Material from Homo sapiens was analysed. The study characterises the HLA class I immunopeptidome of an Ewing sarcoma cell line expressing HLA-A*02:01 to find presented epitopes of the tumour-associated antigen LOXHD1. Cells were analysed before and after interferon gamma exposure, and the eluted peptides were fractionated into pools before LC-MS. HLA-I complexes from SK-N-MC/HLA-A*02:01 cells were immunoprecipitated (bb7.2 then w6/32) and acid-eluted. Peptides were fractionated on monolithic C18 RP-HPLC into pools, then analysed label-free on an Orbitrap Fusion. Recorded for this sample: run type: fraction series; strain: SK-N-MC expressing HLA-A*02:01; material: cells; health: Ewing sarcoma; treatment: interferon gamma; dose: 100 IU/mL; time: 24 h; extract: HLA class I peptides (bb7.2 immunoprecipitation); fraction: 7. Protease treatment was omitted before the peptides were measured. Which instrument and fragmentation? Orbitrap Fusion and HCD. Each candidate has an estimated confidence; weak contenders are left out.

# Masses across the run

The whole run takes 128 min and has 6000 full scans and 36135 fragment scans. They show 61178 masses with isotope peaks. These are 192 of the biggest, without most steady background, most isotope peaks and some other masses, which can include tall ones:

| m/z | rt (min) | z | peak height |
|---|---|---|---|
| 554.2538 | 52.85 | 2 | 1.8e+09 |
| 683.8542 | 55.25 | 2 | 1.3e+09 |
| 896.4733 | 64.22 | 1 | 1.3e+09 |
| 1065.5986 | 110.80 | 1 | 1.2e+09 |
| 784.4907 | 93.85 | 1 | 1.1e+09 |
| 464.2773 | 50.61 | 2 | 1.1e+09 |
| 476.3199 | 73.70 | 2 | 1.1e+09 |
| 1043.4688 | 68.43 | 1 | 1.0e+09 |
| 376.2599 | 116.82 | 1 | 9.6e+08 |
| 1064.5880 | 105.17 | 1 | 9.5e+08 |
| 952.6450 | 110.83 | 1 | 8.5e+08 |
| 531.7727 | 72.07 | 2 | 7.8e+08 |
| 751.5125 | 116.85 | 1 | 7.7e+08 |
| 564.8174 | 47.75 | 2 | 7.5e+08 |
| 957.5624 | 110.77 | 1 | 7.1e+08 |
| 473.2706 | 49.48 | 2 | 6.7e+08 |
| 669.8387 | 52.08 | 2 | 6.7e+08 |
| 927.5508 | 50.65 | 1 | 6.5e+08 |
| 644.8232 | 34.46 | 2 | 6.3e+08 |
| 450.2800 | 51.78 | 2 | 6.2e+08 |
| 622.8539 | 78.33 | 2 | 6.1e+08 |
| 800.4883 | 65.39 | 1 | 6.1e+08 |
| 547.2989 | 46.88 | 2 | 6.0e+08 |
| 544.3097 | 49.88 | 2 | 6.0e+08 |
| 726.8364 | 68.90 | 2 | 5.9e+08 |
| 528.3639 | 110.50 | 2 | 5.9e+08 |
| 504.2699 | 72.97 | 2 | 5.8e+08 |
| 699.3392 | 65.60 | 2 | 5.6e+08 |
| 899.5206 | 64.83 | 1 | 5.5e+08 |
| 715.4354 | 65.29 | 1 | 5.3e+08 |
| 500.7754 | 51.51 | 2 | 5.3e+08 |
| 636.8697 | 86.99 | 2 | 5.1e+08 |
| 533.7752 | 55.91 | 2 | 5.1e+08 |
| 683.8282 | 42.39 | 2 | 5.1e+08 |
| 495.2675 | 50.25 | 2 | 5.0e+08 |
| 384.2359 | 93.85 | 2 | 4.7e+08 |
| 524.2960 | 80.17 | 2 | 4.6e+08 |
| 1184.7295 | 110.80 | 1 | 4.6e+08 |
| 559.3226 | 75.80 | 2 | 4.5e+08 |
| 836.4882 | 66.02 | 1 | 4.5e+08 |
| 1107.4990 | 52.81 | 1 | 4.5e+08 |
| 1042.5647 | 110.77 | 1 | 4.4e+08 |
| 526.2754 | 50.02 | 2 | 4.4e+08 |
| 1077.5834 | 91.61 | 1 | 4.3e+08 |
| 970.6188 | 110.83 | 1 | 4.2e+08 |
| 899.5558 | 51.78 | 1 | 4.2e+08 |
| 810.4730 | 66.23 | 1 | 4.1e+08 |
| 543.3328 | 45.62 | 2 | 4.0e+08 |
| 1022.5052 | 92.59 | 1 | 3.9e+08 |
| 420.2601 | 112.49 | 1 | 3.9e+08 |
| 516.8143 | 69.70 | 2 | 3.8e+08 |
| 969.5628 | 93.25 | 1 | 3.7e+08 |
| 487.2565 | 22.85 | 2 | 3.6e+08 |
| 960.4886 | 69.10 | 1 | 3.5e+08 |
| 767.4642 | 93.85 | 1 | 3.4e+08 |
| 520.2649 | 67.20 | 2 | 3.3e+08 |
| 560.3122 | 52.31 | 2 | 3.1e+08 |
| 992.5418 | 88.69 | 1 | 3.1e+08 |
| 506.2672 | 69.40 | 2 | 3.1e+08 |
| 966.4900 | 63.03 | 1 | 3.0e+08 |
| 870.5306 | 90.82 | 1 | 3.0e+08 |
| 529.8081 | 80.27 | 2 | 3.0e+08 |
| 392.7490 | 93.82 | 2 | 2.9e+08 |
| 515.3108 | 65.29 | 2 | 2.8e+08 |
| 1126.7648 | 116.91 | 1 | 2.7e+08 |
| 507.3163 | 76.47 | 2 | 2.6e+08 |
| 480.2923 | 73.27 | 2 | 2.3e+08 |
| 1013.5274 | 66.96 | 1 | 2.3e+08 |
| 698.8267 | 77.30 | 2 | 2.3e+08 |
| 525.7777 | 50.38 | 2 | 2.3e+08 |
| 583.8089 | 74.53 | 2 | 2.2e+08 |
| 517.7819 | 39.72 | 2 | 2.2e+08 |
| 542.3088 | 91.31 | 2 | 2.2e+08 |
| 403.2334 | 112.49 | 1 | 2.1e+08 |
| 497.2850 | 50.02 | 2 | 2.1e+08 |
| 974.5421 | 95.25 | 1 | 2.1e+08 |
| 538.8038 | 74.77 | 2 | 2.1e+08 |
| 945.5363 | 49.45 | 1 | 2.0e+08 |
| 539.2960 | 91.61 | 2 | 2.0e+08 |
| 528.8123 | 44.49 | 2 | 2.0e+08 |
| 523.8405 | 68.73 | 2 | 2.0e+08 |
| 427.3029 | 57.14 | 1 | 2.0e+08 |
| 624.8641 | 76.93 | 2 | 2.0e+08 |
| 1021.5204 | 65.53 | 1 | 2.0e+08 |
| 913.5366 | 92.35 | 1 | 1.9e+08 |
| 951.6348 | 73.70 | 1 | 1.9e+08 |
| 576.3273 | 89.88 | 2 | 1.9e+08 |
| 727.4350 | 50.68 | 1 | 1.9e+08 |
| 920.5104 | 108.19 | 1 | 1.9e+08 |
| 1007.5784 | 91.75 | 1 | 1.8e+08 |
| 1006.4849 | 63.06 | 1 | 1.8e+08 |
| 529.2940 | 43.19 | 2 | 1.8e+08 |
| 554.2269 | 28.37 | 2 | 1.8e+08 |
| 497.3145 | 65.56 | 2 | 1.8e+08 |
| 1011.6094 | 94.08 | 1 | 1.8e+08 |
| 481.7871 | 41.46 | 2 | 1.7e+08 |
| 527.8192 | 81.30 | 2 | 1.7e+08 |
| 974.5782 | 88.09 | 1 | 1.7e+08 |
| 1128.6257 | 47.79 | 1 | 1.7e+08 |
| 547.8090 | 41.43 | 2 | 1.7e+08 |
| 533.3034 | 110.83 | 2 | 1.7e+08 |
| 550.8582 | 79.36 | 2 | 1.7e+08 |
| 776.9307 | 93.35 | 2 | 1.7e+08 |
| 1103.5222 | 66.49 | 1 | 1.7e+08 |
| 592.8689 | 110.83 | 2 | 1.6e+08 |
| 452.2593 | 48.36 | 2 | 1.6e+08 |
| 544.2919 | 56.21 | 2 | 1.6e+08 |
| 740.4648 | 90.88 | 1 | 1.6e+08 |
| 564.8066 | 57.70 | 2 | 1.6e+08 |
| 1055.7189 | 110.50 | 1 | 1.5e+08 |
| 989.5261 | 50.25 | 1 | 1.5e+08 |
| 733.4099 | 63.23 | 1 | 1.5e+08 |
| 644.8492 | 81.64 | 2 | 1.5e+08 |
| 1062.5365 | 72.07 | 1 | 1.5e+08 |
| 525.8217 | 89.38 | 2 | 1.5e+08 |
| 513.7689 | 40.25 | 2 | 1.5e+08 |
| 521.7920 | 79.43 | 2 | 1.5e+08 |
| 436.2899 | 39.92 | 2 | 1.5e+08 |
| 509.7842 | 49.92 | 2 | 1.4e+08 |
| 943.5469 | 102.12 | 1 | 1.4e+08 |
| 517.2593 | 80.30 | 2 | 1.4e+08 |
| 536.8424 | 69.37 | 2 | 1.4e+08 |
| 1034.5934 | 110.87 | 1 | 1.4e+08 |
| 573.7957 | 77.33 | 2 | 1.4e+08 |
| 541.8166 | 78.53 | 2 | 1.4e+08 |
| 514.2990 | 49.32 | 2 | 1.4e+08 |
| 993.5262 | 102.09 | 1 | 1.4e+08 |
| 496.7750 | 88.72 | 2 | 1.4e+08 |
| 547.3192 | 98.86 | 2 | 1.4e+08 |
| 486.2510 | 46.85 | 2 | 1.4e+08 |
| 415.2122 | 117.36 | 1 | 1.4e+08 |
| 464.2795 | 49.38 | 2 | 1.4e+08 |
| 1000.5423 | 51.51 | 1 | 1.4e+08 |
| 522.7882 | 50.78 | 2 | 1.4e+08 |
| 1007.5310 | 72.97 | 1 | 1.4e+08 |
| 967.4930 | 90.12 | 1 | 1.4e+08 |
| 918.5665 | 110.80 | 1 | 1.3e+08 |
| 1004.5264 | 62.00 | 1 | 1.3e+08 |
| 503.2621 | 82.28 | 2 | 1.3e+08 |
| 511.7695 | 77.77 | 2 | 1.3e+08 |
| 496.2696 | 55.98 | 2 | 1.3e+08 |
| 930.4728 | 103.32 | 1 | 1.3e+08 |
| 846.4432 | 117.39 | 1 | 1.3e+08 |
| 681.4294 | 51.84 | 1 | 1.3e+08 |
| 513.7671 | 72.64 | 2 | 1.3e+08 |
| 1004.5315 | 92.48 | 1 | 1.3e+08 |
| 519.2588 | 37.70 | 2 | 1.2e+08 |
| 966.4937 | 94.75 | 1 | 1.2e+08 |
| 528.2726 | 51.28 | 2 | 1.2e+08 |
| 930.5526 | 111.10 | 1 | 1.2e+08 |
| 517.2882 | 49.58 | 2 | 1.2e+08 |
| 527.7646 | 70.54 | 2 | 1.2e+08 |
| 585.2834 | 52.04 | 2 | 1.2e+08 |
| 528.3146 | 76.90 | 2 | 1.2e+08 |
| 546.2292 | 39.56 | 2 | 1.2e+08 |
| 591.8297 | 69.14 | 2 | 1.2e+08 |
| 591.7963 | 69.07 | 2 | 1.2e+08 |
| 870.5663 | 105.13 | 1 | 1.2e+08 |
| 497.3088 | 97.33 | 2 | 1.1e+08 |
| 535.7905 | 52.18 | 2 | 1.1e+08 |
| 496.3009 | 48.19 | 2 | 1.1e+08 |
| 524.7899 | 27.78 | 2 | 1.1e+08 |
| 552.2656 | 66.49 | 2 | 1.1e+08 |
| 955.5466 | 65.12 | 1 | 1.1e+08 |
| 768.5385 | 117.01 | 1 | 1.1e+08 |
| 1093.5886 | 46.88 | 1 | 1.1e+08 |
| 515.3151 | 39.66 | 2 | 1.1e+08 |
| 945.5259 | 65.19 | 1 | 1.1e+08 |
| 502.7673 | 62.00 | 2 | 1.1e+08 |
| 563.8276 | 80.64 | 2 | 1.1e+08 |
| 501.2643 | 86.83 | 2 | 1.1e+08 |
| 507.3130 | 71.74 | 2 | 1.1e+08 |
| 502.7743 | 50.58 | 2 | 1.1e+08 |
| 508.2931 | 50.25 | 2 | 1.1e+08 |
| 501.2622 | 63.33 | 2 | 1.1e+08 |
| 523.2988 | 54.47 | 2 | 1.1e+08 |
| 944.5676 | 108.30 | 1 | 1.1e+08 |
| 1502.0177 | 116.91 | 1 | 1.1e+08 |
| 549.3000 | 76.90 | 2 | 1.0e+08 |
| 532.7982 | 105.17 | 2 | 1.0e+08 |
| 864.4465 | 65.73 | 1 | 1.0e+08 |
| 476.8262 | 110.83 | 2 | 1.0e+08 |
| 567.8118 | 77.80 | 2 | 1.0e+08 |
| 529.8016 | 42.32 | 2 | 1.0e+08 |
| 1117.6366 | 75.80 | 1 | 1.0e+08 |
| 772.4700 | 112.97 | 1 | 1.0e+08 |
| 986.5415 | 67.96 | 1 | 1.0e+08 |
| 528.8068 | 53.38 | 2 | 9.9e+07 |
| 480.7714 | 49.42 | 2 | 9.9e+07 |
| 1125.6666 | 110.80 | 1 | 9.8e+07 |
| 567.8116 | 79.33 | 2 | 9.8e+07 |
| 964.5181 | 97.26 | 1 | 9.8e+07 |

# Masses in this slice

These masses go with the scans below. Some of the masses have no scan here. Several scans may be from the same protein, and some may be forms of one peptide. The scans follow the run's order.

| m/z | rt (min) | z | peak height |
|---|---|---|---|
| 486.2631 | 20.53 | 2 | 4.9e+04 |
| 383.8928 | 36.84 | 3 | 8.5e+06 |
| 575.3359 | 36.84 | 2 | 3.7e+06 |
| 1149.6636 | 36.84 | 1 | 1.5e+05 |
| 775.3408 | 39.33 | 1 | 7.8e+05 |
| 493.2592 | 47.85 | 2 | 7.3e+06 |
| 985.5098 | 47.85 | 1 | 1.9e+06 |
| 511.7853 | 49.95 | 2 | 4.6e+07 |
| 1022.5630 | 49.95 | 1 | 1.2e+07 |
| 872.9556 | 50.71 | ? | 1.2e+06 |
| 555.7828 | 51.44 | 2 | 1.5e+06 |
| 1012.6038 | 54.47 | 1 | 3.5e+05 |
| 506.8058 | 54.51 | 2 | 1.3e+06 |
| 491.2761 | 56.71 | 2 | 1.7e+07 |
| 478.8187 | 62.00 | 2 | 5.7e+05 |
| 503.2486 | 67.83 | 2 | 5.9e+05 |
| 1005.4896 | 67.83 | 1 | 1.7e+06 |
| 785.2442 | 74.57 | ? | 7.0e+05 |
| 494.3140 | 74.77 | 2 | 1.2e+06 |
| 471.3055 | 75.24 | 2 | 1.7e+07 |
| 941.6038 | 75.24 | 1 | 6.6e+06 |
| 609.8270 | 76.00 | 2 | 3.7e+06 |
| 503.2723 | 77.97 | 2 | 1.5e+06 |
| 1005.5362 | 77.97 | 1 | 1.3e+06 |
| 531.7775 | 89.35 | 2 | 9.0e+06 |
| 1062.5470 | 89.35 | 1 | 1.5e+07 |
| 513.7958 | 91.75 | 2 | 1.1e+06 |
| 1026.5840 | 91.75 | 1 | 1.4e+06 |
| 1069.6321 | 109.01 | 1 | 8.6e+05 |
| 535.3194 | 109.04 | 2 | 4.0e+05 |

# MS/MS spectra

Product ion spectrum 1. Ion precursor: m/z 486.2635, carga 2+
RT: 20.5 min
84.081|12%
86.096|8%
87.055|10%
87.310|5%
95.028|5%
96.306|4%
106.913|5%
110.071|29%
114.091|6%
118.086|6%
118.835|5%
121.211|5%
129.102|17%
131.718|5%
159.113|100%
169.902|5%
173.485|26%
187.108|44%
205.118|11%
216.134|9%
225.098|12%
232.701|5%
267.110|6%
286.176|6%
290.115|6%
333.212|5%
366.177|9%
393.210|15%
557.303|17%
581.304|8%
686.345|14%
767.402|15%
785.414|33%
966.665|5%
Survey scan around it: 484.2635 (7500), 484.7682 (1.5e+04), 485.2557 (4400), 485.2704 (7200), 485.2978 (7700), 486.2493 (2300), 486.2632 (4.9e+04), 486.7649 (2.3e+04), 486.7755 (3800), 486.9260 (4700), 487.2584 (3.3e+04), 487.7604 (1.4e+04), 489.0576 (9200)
Peak annotations: y(1) +V 118.09; y(2) +S 205.12; y(3) +K 333.21; y(5) +HS 557.30; y(6) +E 686.35; y(7) +V 785.41; y(7)++ 393.21; b(2) +SV 187.11; b(3) +V 286.18; b(7) 767.40; a(2) 159.11; int. SK 216.13; int. HS 225.10; int. EH 267.11; int. VEH 366.18; imm. K-NH3 84.08; imm. H 110.07
First choice: SVVEHSKSV
Probability correct: 0.99
From: Ankyrin repeat domain-containing protein 10 (ANKRD10, Q9NXR5)

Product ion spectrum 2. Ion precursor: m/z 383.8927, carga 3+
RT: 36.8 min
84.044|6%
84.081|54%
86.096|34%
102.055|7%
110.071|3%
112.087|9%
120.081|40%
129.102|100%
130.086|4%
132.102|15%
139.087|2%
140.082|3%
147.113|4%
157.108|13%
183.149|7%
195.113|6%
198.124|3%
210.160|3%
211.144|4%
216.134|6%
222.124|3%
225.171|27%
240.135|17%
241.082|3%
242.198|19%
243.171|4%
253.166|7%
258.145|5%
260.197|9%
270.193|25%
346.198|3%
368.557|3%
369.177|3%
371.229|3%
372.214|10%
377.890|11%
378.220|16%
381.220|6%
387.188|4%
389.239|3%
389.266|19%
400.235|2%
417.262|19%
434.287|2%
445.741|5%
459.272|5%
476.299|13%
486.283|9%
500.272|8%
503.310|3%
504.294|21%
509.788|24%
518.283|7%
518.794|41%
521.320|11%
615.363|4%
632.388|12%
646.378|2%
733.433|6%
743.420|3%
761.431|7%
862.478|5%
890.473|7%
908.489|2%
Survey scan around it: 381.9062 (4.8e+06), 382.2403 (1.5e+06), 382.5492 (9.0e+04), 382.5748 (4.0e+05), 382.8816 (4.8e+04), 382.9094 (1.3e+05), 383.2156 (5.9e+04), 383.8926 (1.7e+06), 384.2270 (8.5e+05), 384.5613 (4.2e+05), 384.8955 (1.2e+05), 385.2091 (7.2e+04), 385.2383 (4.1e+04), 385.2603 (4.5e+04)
Peak annotations: y(1) +L 132.10; y(2) +K 260.20; y(3) +E 389.24; y(4) +E 518.28; y(5) +K 646.38; b(2) +RL 270.19; b(3) +F 417.26; b(4) +S 504.29; b(5) +K 632.39; b(6) +E 761.43; b(6)++ 381.22; b(7) +E 890.47; b(7)++ 445.74; b(8)++ +K 509.79; y(2)-NH3 243.17; y(3)-H2O 371.23; y(3)-NH3 372.21; y(4)-H2O 500.27; b(2)-NH3 253.17; b(3)-NH3 400.24; b(4)-H2O 486.28; b(5)-NH3 615.36; b(6)-H2O 743.42; a(2) 242.20; a(3) 389.27; a(4) 476.30; a(6) 733.43; a(7) 862.48; precursor-H2O+++ 377.89; precursor-NH3+++ 378.22; int. SK-H2O 198.12; int. SK 216.13; int. KE-H2O 240.14; int. KE 258.15; int. KEE-H2O 369.18; int. KEE 387.19; imm. E-H2O 84.04; imm. K-NH3 84.08; imm. L/I 86.10; imm. E 102.06; imm. R-NH3 112.09; imm. F 120.08
First choice: RLFSKEEKL
Probability correct: 0.99
From: Ubiquitin carboxyl-terminal hydrolase 8 (USP8, P40818)

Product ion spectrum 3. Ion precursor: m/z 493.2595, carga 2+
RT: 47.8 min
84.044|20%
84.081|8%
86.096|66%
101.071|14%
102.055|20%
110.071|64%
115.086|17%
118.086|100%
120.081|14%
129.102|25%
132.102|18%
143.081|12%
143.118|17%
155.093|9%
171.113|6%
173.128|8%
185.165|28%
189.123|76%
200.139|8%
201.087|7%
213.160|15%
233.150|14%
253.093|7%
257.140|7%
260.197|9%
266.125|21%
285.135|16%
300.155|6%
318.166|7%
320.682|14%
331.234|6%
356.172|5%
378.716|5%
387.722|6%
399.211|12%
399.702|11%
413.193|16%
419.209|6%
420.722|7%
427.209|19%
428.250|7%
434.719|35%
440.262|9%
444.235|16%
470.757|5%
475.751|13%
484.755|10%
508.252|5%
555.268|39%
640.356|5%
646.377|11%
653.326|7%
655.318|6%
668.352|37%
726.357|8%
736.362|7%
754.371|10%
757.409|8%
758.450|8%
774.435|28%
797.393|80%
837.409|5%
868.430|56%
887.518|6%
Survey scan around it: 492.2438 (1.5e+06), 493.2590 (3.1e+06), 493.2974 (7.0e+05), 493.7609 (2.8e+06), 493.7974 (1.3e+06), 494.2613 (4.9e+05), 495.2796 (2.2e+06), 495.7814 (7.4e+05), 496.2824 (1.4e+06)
Peak annotations: y(1) +V 118.09; y(2) +A 189.12; y(3) +E 318.17; b(2) +AA 143.08; b(4) +FH 427.21; b(5) +Q 555.27; b(6) +I 668.35; b(7) +E 797.39; b(8) +A 868.43; b(8)++ 434.72; y(2)-H2O 171.11; y(3)-H2O 300.16; a(2) 115.09; a(4) 399.21; a(6) 640.36; int. EA 201.09; int. FH-CO 257.14; int. HQ 266.13; int. FH 285.14; int. AFH 356.17; int. FHQ 413.19; int. HQIE 508.25; imm. E-H2O 84.04; imm. L/I 86.10; imm. Q 101.07; imm. E 102.06; imm. H 110.07; imm. F 120.08
First choice: AAFHQIEAV
Probability correct: 0.99
From: Prenylated Rab acceptor protein 1 (RABAC1, Q9UI14)

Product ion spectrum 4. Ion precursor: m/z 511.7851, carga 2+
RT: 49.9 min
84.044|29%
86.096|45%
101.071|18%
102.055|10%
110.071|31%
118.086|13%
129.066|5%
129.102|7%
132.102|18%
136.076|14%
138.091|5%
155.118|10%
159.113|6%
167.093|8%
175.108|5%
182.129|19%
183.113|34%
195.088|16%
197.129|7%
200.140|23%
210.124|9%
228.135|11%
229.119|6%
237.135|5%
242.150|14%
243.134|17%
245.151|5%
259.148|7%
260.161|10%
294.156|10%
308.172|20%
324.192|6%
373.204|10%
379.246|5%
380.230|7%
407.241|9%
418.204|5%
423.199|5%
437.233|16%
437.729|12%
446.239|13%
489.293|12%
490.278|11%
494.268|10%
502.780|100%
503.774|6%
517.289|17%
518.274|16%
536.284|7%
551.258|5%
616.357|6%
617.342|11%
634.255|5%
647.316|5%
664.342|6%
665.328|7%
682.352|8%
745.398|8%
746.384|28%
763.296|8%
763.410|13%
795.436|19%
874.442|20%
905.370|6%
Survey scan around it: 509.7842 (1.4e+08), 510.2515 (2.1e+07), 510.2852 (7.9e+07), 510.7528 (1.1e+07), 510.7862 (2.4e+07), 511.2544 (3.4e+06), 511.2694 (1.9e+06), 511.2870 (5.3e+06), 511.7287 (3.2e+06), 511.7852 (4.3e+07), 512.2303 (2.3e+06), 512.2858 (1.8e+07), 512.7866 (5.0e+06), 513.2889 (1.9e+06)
Peak annotations: y(1) +L 132.10; y(2) +Q 260.16; y(6) 682.35; y(7) +L 795.44; b(2) +QV 228.14; b(7) 763.41; b(8)++ +Q 446.24; y(2)-H2O 242.15; y(2)-NH3 243.13; y(6)-H2O 664.34; y(6)-NH3 665.33; b(2)-H2O 210.12; b(3)-NH3 324.19; b(4)-H2O 380.23; b(5)-H2O 517.29; b(5)-NH3 518.27; b(5)-H2O++ 259.15; b(6)-H2O 616.36; b(6)-NH3 617.34; b(7)-H2O 745.40; b(7)-NH3 746.38; b(7)-H2O++ 373.20; b(8)-NH3 874.44; b(8)-H2O++ 437.23; b(8)-NH3++ 437.73; a(1) 101.07; a(2) 200.14; precursor-H2O++ 502.78; int. GH-CO 167.09; int. GH 195.09; int. VE 229.12; int. HV 237.14; int. GHV 294.16; int. LGH 308.17; int. VLGH 407.24; int. GHVE 423.20; imm. E-H2O 84.04; imm. L/I 86.10; imm. E 102.06; imm. H 110.07
First choice: QVLGHVEQL
Probability correct: 0.99
From: Pleckstrin homology-like domain family B member 1 (PHLDB1, Q86UU1)

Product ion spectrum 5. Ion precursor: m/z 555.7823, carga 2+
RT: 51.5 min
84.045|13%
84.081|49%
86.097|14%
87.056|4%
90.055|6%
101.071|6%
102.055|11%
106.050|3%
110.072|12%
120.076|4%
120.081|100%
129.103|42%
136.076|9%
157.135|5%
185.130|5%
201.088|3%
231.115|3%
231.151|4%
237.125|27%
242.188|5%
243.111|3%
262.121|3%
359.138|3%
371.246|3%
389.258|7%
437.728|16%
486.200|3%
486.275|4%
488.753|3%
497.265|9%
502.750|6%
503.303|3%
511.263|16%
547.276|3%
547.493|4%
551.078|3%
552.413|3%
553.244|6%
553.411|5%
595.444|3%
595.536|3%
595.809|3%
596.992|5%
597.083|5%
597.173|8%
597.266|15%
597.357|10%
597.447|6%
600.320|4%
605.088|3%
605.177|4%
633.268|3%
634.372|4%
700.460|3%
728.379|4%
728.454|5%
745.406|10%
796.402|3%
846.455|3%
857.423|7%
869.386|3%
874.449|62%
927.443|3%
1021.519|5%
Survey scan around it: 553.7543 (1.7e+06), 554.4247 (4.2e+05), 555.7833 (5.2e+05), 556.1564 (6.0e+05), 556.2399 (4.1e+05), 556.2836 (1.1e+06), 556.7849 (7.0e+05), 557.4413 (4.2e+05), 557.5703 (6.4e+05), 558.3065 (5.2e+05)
Peak annotations: y(1) +A 90.06; y(2) +F 237.13; y(7) 869.39; b(2) +KI 242.19; b(3) +F 389.26; b(4) +N 503.30; b(6) +NQ 745.41; b(7) +E 874.45; b(7)++ 437.73; b(8) +F 1021.52; b(8)++ 511.26; b(3)-H2O 371.25; b(4)-NH3 486.28; b(5)-NH3 600.32; b(6)-NH3 728.38; b(7)-NH3 857.42; b(8)-NH3++ 502.75; a(7) 846.46; precursor-NH3++ 547.28; int. NQ 243.11; int. FN 262.12; int. NNQE 486.20; imm. E-H2O 84.05; imm. K-NH3 84.08; imm. L/I 86.10; imm. N 87.06; imm. Q 101.07; imm. E 102.06; imm. F 120.08
First choice: KIFNNQEFA
Probability correct: 0.99
From: Mothers against decapentaplegic homolog 2 (SMAD2, Q15796) (or a close relative)

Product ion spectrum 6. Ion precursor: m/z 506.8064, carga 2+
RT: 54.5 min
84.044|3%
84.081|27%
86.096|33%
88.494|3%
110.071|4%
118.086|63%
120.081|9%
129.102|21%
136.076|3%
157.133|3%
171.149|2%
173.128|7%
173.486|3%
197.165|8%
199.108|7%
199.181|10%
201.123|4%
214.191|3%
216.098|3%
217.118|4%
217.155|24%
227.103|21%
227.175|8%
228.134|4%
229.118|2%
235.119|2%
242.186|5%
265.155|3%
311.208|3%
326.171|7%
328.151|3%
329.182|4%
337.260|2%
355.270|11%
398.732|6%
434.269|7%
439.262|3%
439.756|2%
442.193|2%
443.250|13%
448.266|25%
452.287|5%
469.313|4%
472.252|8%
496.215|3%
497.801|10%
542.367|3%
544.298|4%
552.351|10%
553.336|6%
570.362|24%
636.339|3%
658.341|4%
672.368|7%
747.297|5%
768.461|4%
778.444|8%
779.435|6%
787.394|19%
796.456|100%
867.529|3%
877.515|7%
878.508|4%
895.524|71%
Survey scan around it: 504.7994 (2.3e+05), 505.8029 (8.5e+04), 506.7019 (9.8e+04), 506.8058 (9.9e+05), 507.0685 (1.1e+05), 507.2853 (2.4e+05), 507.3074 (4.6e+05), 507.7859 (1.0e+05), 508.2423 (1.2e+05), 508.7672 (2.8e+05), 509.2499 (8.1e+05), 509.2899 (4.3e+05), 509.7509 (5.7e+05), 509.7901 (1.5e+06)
Peak annotations: y(1) +V 118.09; y(2) +V 217.16; y(4) +PE 443.25; y(5) +T 544.30; y(6) +N 658.34; b(2) +KI 242.19; b(3) +I 355.27; b(4) +N 469.31; b(5) +T 570.36; b(7) +PE 796.46; b(7)++ 398.73; b(8) +V 895.52; b(8)++ 448.27; b(3)-H2O 337.26; b(4)-NH3 452.29; b(5)-H2O 552.35; b(5)-NH3 553.34; b(7)-H2O 778.44; b(7)-NH3 779.44; b(8)-H2O 877.52; b(8)-H2O++ 439.26; b(8)-NH3++ 439.76; a(2) 214.19; a(5) 542.37; a(7) 768.46; a(8) 867.53; precursor-H2O++ 497.80; int. TP 199.11; int. II-CO 199.18; int. EV-CO 201.12; int. NT 216.10; int. PE 227.10; int. II 227.18; int. IN 228.13; int. EV 229.12; int. PEV 326.17; int. TPE 328.15; int. INT 329.18; int. NTPE 442.19; imm. E-H2O 84.04; imm. K-NH3 84.08; imm. L/I 86.10
First choice: KIINTPEVV
Probability correct: 0.99
From: EH domain-containing protein 1 (EHD1, Q9H4M9)

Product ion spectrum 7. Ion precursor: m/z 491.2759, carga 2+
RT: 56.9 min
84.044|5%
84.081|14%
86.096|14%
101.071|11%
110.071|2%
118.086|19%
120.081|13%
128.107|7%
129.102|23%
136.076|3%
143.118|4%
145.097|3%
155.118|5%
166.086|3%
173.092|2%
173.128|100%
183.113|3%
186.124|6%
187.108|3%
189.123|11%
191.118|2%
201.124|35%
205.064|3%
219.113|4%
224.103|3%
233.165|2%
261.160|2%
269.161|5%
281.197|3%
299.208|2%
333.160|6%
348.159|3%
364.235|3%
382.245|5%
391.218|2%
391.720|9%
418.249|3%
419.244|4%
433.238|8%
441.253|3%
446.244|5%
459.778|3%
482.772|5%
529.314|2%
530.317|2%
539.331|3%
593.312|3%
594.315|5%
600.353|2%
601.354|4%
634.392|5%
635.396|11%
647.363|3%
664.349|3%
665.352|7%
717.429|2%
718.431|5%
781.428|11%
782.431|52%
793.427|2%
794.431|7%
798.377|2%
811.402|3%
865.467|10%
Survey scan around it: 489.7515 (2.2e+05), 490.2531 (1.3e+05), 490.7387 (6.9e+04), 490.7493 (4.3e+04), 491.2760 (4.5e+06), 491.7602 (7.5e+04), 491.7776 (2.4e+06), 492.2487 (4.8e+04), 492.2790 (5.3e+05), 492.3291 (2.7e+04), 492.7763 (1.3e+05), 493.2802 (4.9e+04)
Peak annotations: y(1) +V 118.09; y(2) +A 189.12; y(6) 634.39; y(7) +M(+15.99) 781.43; y(7)++ 391.22; b(2) +TV 201.12; b(3) +M(+15.99) 348.16; b(7) 793.43; y(7)-CH4SO 717.43; b(2)-H2O 183.11; a(2) 173.13; int. GK 186.12; int. FA-CO 191.12; int. M(+15.99)G 205.06; int. FA 219.11; int. IF-CO 233.17; int. IF 261.16; int. GKI 299.21; int. M(+15.99)GK 333.16; int. M(+15.99)GKI 446.24; imm. K-NH3 84.08; imm. L/I 86.10; imm. F 120.08
First choice: TVM(+15.99)GKIFAV
Probability correct: 0.99
From: Kelch-like protein 8 (KLHL8, Q9P2G9)

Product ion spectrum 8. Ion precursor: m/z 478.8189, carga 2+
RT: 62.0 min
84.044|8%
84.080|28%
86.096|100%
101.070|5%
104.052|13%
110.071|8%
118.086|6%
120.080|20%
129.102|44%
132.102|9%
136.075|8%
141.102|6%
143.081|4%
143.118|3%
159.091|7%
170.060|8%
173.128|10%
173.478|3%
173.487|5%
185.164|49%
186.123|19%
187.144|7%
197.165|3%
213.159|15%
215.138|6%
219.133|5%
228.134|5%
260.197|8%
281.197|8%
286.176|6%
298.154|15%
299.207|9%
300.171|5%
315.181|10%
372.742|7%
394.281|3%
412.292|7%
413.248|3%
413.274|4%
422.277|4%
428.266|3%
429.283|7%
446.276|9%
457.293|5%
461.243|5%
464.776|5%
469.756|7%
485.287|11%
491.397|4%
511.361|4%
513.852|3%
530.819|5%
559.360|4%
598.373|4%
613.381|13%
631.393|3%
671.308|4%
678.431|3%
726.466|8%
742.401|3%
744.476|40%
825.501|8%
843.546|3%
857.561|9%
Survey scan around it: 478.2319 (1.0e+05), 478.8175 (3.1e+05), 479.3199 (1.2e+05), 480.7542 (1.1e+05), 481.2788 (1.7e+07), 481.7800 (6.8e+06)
Peak annotations: y(1) +L 132.10; y(2) +K 260.20; y(3) +W 446.28; y(4) +I 559.36; y(6) +GK 744.48; y(6)++ 372.74; y(7) +L 857.56; y(7)++ 429.28; b(2) +VL 213.16; b(5) +GKI 511.36; b(7)++ +WK 413.27; y(3)-H2O 428.27; a(2) 185.16; int. GK 186.12; int. LGK 299.21; int. IW 300.17; int. WK 315.18; int. LGKI 412.29; int. GKIW 485.29; imm. K-NH3 84.08; imm. L/I 86.10; imm. W 159.09
First choice: VLGKIWKL
Probability correct: 0.95
From: EH domain-containing protein 1 (EHD1, Q9H4M9) (or a close relative)

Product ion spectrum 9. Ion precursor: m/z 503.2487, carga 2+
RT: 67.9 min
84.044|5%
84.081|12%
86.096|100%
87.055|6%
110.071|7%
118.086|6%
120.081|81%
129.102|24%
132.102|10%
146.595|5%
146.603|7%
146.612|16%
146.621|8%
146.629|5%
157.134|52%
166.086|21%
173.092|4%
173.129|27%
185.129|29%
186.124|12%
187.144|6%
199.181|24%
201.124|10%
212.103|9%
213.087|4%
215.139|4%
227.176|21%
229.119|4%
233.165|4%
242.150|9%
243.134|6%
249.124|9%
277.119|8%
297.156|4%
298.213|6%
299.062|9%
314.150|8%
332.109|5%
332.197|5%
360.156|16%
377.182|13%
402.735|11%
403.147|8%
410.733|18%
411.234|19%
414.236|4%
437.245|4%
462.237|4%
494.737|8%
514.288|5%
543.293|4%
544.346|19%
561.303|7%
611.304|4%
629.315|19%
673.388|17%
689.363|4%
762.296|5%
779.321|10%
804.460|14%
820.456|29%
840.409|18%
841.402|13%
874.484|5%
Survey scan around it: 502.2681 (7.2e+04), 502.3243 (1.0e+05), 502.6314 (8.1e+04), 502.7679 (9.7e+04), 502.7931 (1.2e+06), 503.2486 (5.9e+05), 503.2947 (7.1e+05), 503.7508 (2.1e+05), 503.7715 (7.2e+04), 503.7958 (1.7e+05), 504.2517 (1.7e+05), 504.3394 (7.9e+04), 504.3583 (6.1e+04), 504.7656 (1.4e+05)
Peak annotations: y(1) +F 166.09; y(3) +PN 377.18; y(7) 779.32; b(2) +IL 227.18; b(3) +A 298.21; b(5) +TD 514.29; b(6) +D 629.32; b(8) +PN 840.41; y(3)-NH3 360.16; y(7)-NH3 762.30; b(6)-H2O 611.30; a(2) 199.18; precursor-NH3++ 494.74; int. AT 173.09; int. PN 212.10; int. DP 213.09; int. TDD 332.11; int. ATDD 403.15; imm. L/I 86.10; imm. N 87.06; imm. F 120.08
First choice: ILATDDPNF
Probability correct: 0.99
From: DNA replication licensing factor MCM3 (MCM3, P25205)
Probably co-isolated: ALFEGKVQL [z=2] - y(1) 132.10; b(2) 185.13; b(3) 332.20; y(5) 544.35; y(6) 673.39; y(7) 820.46

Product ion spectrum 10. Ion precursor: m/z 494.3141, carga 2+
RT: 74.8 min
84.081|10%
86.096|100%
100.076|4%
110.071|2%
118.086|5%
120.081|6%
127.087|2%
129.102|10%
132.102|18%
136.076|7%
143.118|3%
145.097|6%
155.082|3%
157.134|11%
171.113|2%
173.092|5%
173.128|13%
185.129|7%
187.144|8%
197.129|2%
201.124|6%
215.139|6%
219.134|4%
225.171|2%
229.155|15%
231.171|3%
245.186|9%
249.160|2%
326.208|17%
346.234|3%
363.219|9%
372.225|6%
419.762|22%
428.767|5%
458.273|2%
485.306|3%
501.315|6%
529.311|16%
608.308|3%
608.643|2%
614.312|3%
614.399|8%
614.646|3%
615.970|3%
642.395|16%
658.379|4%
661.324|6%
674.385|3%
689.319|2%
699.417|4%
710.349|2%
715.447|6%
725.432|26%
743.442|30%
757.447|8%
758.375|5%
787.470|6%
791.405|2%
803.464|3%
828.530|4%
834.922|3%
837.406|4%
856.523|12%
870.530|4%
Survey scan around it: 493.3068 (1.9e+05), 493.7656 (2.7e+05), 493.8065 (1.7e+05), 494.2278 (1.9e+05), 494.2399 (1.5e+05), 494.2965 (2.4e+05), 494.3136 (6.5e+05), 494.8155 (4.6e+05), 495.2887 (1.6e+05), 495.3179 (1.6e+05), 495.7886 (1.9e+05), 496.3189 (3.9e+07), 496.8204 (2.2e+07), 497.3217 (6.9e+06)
Peak annotations: y(1) +L 132.10; y(2) +L 245.19; y(3) +T 346.23; b(4) 458.27; b(5) +A 529.31; b(6) +I 642.40; b(7) +T 743.44; b(7)++ 372.23; b(8) +L 856.52; b(8)++ 428.77; b(7)-H2O 725.43; b(7)-H2O++ 363.22; b(8)-H2O++ 419.76; a(5) 501.32; a(6) 614.40; a(7) 715.45; a(8) 828.53; precursor-H2O++ 485.31; int. TA-CO 145.10; int. TA-H2O 155.08; int. AI-CO 157.13; int. TA 173.09; int. LS-CO 173.13; int. AI 185.13; int. IT-CO 187.14; int. IT-H2O 197.13; int. LS 201.12; int. IT 215.14; imm. L/I 86.10
First choice: RLSTAITLL
Probability correct: 0.75
Next best: VRVSSLTLL (confidence 0.10); anything else (confidence 0.15)
Different peptides fit this precursor.
From: Pleckstrin homology-like domain family B member 1 (PHLDB1, Q86UU1), if the peptide is right

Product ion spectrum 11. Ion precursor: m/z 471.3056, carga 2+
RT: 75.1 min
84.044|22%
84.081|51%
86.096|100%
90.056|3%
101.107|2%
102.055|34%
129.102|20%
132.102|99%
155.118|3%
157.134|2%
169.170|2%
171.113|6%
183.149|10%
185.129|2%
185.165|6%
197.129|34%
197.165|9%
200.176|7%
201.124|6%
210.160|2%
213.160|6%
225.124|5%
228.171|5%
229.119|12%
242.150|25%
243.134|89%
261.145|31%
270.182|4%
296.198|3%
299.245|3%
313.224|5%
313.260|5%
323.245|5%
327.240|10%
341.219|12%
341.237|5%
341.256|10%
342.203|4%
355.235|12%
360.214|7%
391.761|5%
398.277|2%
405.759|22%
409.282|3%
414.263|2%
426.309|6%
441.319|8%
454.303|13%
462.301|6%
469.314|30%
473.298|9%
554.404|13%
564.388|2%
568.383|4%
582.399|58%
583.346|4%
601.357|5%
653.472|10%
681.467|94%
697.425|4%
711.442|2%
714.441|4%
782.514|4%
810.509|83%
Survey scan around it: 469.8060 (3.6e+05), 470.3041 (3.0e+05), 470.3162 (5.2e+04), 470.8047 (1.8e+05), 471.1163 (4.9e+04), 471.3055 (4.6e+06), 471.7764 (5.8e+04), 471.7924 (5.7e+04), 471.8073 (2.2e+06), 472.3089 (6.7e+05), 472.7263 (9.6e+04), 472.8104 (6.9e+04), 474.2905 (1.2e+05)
Peak annotations: y(1) +L 132.10; y(2) +E 261.15; y(3) +V 360.21; y(4) +L 473.30; y(6) +GA 601.36; y(7) +L 714.44; b(2) +KV 228.17; b(3) +L 341.26; b(4) +G 398.28; b(5) +A 469.31; b(6) +L 582.40; b(7) +V 681.47; b(7)++ 341.24; b(8) +E 810.51; b(8)++ 405.76; y(2)-H2O 243.13; y(3)-H2O 342.20; y(6)-H2O 583.35; b(2)-H2O 210.16; b(3)-H2O 323.25; b(6)-H2O 564.39; a(1) 101.11; a(2) 200.18; a(3) 313.26; a(5) 441.32; a(6) 554.40; a(7) 653.47; a(8) 782.51; precursor-H2O++ 462.30; int. AL-CO 157.13; int. LG 171.11; int. AL 185.13; int. VL-CO 185.17; int. VE-CO 201.12; int. VL 213.16; int. VE 229.12; int. LGA 242.15; int. VLG 270.18; int. VLGA 341.22; int. LGAL 355.24; imm. E-H2O 84.04; imm. K-NH3 84.08; imm. L/I 86.10; imm. E 102.06
First choice: KVLGALVEL
Probability correct: 0.99
From: Nuclear receptor subfamily 4 group A member 3 (NR4A3, Q92570)

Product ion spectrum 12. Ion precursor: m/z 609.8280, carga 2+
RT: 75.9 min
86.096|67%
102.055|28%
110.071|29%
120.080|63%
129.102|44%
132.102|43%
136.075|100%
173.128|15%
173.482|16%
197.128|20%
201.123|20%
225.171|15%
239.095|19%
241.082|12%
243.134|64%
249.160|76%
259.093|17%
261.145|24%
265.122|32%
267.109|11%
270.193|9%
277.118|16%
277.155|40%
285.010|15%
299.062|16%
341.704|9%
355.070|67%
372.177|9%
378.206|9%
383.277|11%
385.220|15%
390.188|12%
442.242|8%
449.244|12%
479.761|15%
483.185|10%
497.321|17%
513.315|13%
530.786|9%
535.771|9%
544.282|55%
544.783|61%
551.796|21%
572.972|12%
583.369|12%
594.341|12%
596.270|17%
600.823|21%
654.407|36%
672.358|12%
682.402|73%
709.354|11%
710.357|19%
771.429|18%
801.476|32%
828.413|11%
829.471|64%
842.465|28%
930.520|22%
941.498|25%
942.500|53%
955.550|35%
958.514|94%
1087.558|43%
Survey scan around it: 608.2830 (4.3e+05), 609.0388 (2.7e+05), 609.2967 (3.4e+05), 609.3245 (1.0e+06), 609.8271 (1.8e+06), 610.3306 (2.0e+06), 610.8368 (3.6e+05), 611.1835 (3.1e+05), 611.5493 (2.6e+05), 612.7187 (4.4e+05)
Peak annotations: y(1) +L 132.10; y(2) +E 261.15; y(3) +E 390.19; b(2) +RL 270.19; b(3) +L 383.28; b(4) +N 497.32; b(6) +NA 682.40; b(6)++ 341.70; b(7) +F 829.47; b(8) +E 958.51; b(8)++ 479.76; b(9) +E 1087.56; b(9)++ 544.28; y(2)-H2O 243.13; y(3)-H2O 372.18; b(5)-NH3 594.34; b(9)-NH3++ 535.77; a(6) 654.41; a(7) 801.48; a(8) 930.52; precursor-H2O++ 600.82; int. EE-H2O 241.08; int. EE 259.09; int. FE 277.12; imm. L/I 86.10; imm. E 102.06; imm. F 120.08; b(9)++ 13C 544.78
First choice: RLLNNAFEEL
Probability correct: 0.99
From: DNA replication licensing factor MCM3 (MCM3, P25205)
Probably co-isolated: SLDKDIVALM(+15.99)V [z=2] - b(2) 201.12; y(2) 265.12; y(3) 378.21; y(4) 449.24; b(6) 672.36; b(7) 771.43; b(8) 842.47; b(9) 955.55

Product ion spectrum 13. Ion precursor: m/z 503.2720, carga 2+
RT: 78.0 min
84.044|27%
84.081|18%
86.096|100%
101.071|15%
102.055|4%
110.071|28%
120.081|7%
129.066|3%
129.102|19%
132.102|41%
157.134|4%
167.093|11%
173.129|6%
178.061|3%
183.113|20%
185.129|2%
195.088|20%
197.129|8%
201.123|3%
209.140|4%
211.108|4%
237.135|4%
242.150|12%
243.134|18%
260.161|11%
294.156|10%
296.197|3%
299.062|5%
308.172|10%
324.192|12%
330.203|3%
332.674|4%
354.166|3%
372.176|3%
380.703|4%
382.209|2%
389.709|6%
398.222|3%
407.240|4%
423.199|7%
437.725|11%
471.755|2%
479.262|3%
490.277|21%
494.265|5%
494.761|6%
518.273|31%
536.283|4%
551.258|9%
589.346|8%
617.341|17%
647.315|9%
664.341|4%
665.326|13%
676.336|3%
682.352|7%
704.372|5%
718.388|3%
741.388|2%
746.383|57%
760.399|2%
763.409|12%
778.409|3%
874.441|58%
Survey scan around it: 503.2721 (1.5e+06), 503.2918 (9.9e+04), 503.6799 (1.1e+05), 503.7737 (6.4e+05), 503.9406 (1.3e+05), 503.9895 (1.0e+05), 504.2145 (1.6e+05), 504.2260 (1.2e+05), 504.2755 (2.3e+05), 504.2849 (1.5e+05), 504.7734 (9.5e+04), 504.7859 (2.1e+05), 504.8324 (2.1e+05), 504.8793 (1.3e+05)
Relative to scan 4, the neutral mass is about 17.03 Da lighter. Shared peaks include scan 4's y(1), y(2) and y(6). Moved by the same mass, divided by the ion's charge: that scan's b(2) to 211.11, b(7) to 746.38, b(8)++ to 437.73.
Peak annotations: y(1) +L 132.10; y(2) +Q 260.16; y(6) 682.35; y(7)++ +L 398.22; b(2) +(-17.03)-QV 211.11; b(3) +L 324.19; b(5) +GH 518.27; b(6) +V 617.34; b(7) +E 746.38; b(8) +Q 874.44; b(8)++ 437.73; y(2)-H2O 242.15; y(2)-NH3 243.13; y(3)-NH3 372.18; y(6)-H2O 664.34; y(6)-NH3 665.33; y(6)-H2O++ 332.67; y(7)-NH3 778.41; y(7)-NH3++ 389.71; a(1) 84.04; a(2) 183.11; a(3) 296.20; a(5) 490.28; a(6) 589.35; a(7) 718.39; precursor-H2O++ 494.27; precursor-NH3++ 494.76; int. GH-CO 167.09; int. GH 195.09; int. HV-CO 209.14; int. HV 237.14; int. GHV 294.16; int. LGH 308.17; int. VLGH 407.24; int. GHVE 423.20; imm. L/I 86.10; imm. Q 101.07; imm. E 102.06; imm. H 110.07
First choice: (-17.03)-QVLGHVEQL
Probability correct: 0.99
From: Pleckstrin homology-like domain family B member 1 (PHLDB1, Q86UU1)

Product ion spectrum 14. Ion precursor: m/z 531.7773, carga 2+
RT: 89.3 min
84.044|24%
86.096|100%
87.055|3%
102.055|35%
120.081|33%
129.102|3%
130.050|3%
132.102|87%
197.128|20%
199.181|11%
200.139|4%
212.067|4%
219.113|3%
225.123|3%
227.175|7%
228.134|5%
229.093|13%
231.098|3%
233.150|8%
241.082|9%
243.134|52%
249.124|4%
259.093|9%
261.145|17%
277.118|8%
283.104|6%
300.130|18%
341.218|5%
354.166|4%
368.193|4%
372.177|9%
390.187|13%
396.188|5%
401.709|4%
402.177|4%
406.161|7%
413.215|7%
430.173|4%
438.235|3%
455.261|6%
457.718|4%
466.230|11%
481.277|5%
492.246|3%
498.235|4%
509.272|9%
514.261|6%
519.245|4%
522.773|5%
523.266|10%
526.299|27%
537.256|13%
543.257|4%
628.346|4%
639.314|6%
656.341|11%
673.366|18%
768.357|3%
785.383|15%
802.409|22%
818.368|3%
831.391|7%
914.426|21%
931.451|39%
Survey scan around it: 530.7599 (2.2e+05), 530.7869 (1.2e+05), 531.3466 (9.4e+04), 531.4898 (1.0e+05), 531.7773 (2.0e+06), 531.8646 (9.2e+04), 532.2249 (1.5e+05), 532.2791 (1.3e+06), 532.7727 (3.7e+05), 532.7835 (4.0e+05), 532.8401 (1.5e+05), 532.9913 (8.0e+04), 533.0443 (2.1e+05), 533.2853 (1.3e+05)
Against scan 12, this peptide measures about 156.10 Da lighter. Shared peaks include that scan's y(1), y(2) and y(3). Shifted by that mass: scan 12's b(3) to 227.18 (b(2) here), b(4) to 341.22 (b(3) here), b(6) to 526.30 (b(5) here), b(7) to 673.37 (b(6) here), b(8) to 802.41 (b(7) here).
Peak annotations: y(1) +L 132.10; y(2) +E 261.15; y(3) +E 390.19; y(4) +F 537.26; b(2) +LL 227.18; b(3) +N 341.22; b(4) +N 455.26; b(5) +A 526.30; b(6) +F 673.37; b(7) +E 802.41; b(8) +E 931.45; y(2)-H2O 243.13; y(3)-H2O 372.18; y(4)-H2O 519.25; y(7)-H2O 818.37; b(4)-NH3 438.24; b(5)-NH3 509.27; b(6)-NH3 656.34; b(7)-NH3 785.38; b(8)-NH3 914.43; a(2) 199.18; precursor-H2O++ 522.77; precursor-NH3++ 523.27; int. LN-CO 200.14; int. AF 219.11; int. LN 228.13; int. NN 229.09; int. EE-CO 231.10; int. EE-H2O 241.08; int. FE-CO 249.12; int. EE 259.09; int. FE 277.12; int. NNA 300.13; int. FEE 406.16; int. LNNA 413.22; imm. E-H2O 84.04; imm. L/I 86.10; imm. N 87.06; imm. E 102.06; imm. F 120.08
First choice: LLNNAFEEL
Probability correct: 0.99
From: DNA replication licensing factor MCM3 (MCM3, P25205)

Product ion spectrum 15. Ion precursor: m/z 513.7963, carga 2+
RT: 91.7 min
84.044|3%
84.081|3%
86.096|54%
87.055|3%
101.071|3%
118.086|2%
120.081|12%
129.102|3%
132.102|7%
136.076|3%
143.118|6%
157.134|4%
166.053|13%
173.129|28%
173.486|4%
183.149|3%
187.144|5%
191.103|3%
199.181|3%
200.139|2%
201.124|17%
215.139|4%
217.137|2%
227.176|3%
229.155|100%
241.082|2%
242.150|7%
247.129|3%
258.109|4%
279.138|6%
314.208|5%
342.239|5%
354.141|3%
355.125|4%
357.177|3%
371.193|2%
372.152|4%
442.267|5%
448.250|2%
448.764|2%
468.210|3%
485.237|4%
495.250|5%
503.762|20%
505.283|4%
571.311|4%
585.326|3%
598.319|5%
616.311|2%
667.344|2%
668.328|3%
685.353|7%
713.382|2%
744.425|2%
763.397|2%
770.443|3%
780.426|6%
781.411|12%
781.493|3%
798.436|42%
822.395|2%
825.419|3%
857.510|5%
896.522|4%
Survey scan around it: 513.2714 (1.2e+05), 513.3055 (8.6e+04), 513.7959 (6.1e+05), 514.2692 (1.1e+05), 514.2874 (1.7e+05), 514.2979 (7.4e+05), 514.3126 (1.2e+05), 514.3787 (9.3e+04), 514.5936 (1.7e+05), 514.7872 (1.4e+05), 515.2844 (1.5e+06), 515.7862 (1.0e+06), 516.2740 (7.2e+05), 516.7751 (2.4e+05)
Peak annotations: y(1) +L 132.10; y(2) +P 229.16; y(3) +L 342.24; y(5) +EN 585.33; y(6) +Q 713.38; b(2) +SL 201.12; b(3) +L 314.21; b(4) +Q 442.27; b(5) +E 571.31; b(6) +N 685.35; b(7) +L 798.44; b(6)-H2O 667.34; b(6)-NH3 668.33; b(7)-H2O 780.43; b(7)-NH3 781.41; a(2) 173.13; a(7) 770.44; precursor-NH3++ 505.28; int. LL-CO 199.18; int. LL 227.18; int. LQ 242.15; int. QE 258.11; int. QEN-H2O 354.14; int. ENL 357.18; int. LQE 371.19; int. QEN 372.15; int. LQEN 485.24; imm. E-H2O 84.04; imm. L/I 86.10; imm. N 87.06; imm. Q 101.07
First choice: SLLQENLPL
Probability correct: 0.99
From: Cyclin-G1 (CCNG1, P51959)
Probably co-isolated: GLLERVIDL [z=2] - y(2) 247.13; y(6) 744.43; b(7) 781.49; y(7) 857.51; b(8) 896.52

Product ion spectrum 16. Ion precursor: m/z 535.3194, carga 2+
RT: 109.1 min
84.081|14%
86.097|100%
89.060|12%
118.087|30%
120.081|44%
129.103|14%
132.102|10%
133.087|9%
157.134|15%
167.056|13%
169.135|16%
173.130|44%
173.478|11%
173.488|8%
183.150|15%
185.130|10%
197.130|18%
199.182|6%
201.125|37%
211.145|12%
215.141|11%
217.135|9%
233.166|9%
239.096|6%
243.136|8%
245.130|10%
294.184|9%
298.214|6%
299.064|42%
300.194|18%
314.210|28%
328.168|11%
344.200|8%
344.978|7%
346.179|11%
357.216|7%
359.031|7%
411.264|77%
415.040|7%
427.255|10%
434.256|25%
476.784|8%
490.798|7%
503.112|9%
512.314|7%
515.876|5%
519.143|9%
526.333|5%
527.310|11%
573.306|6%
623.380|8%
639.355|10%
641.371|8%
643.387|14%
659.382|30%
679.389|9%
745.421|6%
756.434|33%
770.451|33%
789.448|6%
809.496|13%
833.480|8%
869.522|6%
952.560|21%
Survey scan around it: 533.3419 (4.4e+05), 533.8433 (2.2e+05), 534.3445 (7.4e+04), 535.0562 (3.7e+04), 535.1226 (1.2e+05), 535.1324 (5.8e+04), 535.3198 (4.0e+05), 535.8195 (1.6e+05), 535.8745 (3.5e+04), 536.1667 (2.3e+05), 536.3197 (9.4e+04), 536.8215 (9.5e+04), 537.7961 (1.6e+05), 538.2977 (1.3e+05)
Peak annotations: y(1) +V 118.09; y(5) 512.31; y(8) +LPF 869.52; b(2) +SI 201.13; b(3) +L 314.21; b(4) +P 411.26; b(6) +FT 659.38; b(7) +P 756.43; b(9) +PV 952.56; b(6)-H2O 641.37; a(2) 173.13; int. PV-CO 169.14; int. LP-CO 183.15; int. PV 197.13; int. LP 211.15; int. PF-CO 217.14; int. PF 245.13; int. PPV 294.18; int. PFT-H2O 328.17; int. PFT 346.18; int. PFTPPV 639.36; imm. L/I 86.10; imm. F 120.08
First choice: SILPFTPPVV
Probability correct: 0.99
From: Mothers against decapentaplegic homolog 2 (SMAD2, Q15796)

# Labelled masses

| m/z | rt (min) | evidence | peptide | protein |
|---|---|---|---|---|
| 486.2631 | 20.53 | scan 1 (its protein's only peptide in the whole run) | SVVEHSKSV | ANKRD10 (rests on one peptide) |
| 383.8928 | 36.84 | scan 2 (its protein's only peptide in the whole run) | RLFSKEEKL | USP8 (rests on one peptide) |
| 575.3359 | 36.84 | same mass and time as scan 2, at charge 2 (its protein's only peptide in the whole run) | RLFSKEEKL | USP8 (rests on one peptide) |
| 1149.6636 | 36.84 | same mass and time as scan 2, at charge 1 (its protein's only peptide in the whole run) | RLFSKEEKL | USP8 (rests on one peptide) |
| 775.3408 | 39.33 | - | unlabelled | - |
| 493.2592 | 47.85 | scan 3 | AAFHQIEAV | RABAC1 |
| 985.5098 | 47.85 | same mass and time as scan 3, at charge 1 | AAFHQIEAV | RABAC1 |
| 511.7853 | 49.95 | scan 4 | QVLGHVEQL | PHLDB1 |
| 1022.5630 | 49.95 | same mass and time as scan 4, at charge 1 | QVLGHVEQL | PHLDB1 |
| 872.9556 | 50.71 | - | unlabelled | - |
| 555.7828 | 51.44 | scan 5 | KIFNNQEFA | SMAD2 (or a close relative) |
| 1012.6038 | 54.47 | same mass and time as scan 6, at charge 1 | KIINTPEVV | EHD1 |
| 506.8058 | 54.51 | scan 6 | KIINTPEVV | EHD1 |
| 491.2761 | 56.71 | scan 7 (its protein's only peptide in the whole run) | TVM(+15.99)GKIFAV | KLHL8 (rests on one peptide) |
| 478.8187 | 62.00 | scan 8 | VLGKIWKL | EHD1 (or a close relative) |
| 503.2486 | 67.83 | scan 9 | ILATDDPNF | MCM3 |
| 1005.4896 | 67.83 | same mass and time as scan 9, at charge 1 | ILATDDPNF | MCM3 |
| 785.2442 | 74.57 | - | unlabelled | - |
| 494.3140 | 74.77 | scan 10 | RLSTAITLL (uncertain) | PHLDB1, if the peptide is right |
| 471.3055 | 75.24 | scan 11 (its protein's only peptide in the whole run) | KVLGALVEL | NR4A3 (rests on one peptide) |
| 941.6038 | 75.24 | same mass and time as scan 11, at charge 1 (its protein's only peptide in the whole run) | KVLGALVEL | NR4A3 (rests on one peptide) |
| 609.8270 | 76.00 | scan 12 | RLLNNAFEEL | MCM3 |
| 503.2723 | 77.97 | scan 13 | (-17.03)-QVLGHVEQL | PHLDB1 |
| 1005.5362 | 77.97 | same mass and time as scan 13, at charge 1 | (-17.03)-QVLGHVEQL | PHLDB1 |
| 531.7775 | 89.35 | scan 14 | LLNNAFEEL | MCM3 |
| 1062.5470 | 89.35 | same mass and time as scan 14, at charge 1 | LLNNAFEEL | MCM3 |
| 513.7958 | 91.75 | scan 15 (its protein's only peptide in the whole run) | SLLQENLPL | CCNG1 (rests on one peptide) |
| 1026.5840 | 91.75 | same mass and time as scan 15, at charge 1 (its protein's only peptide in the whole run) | SLLQENLPL | CCNG1 (rests on one peptide) |
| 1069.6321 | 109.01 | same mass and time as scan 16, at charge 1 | SILPFTPPVV | SMAD2 |
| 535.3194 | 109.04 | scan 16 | SILPFTPPVV | SMAD2 |

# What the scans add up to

- Scans 5 and 16: 2 peptides of Mothers against decapentaplegic homolog 2 (SMAD2, Q15796). These scans cover residues 3-12 and 383-391 of its 467 residues. 1 of the peptides could also come from a close relative.
- Scans 6 and 8: 2 peptides of EH domain-containing protein 1 (EHD1, Q9H4M9). These scans cover residues 242-250 and 480-487 of its 534 residues. 1 of the peptides could also come from a close relative.
- Scans 9, 12 and 14: 3 peptides of DNA replication licensing factor MCM3 (MCM3, P25205). These scans cover residues 64-73 and 526-534 of its 808 residues.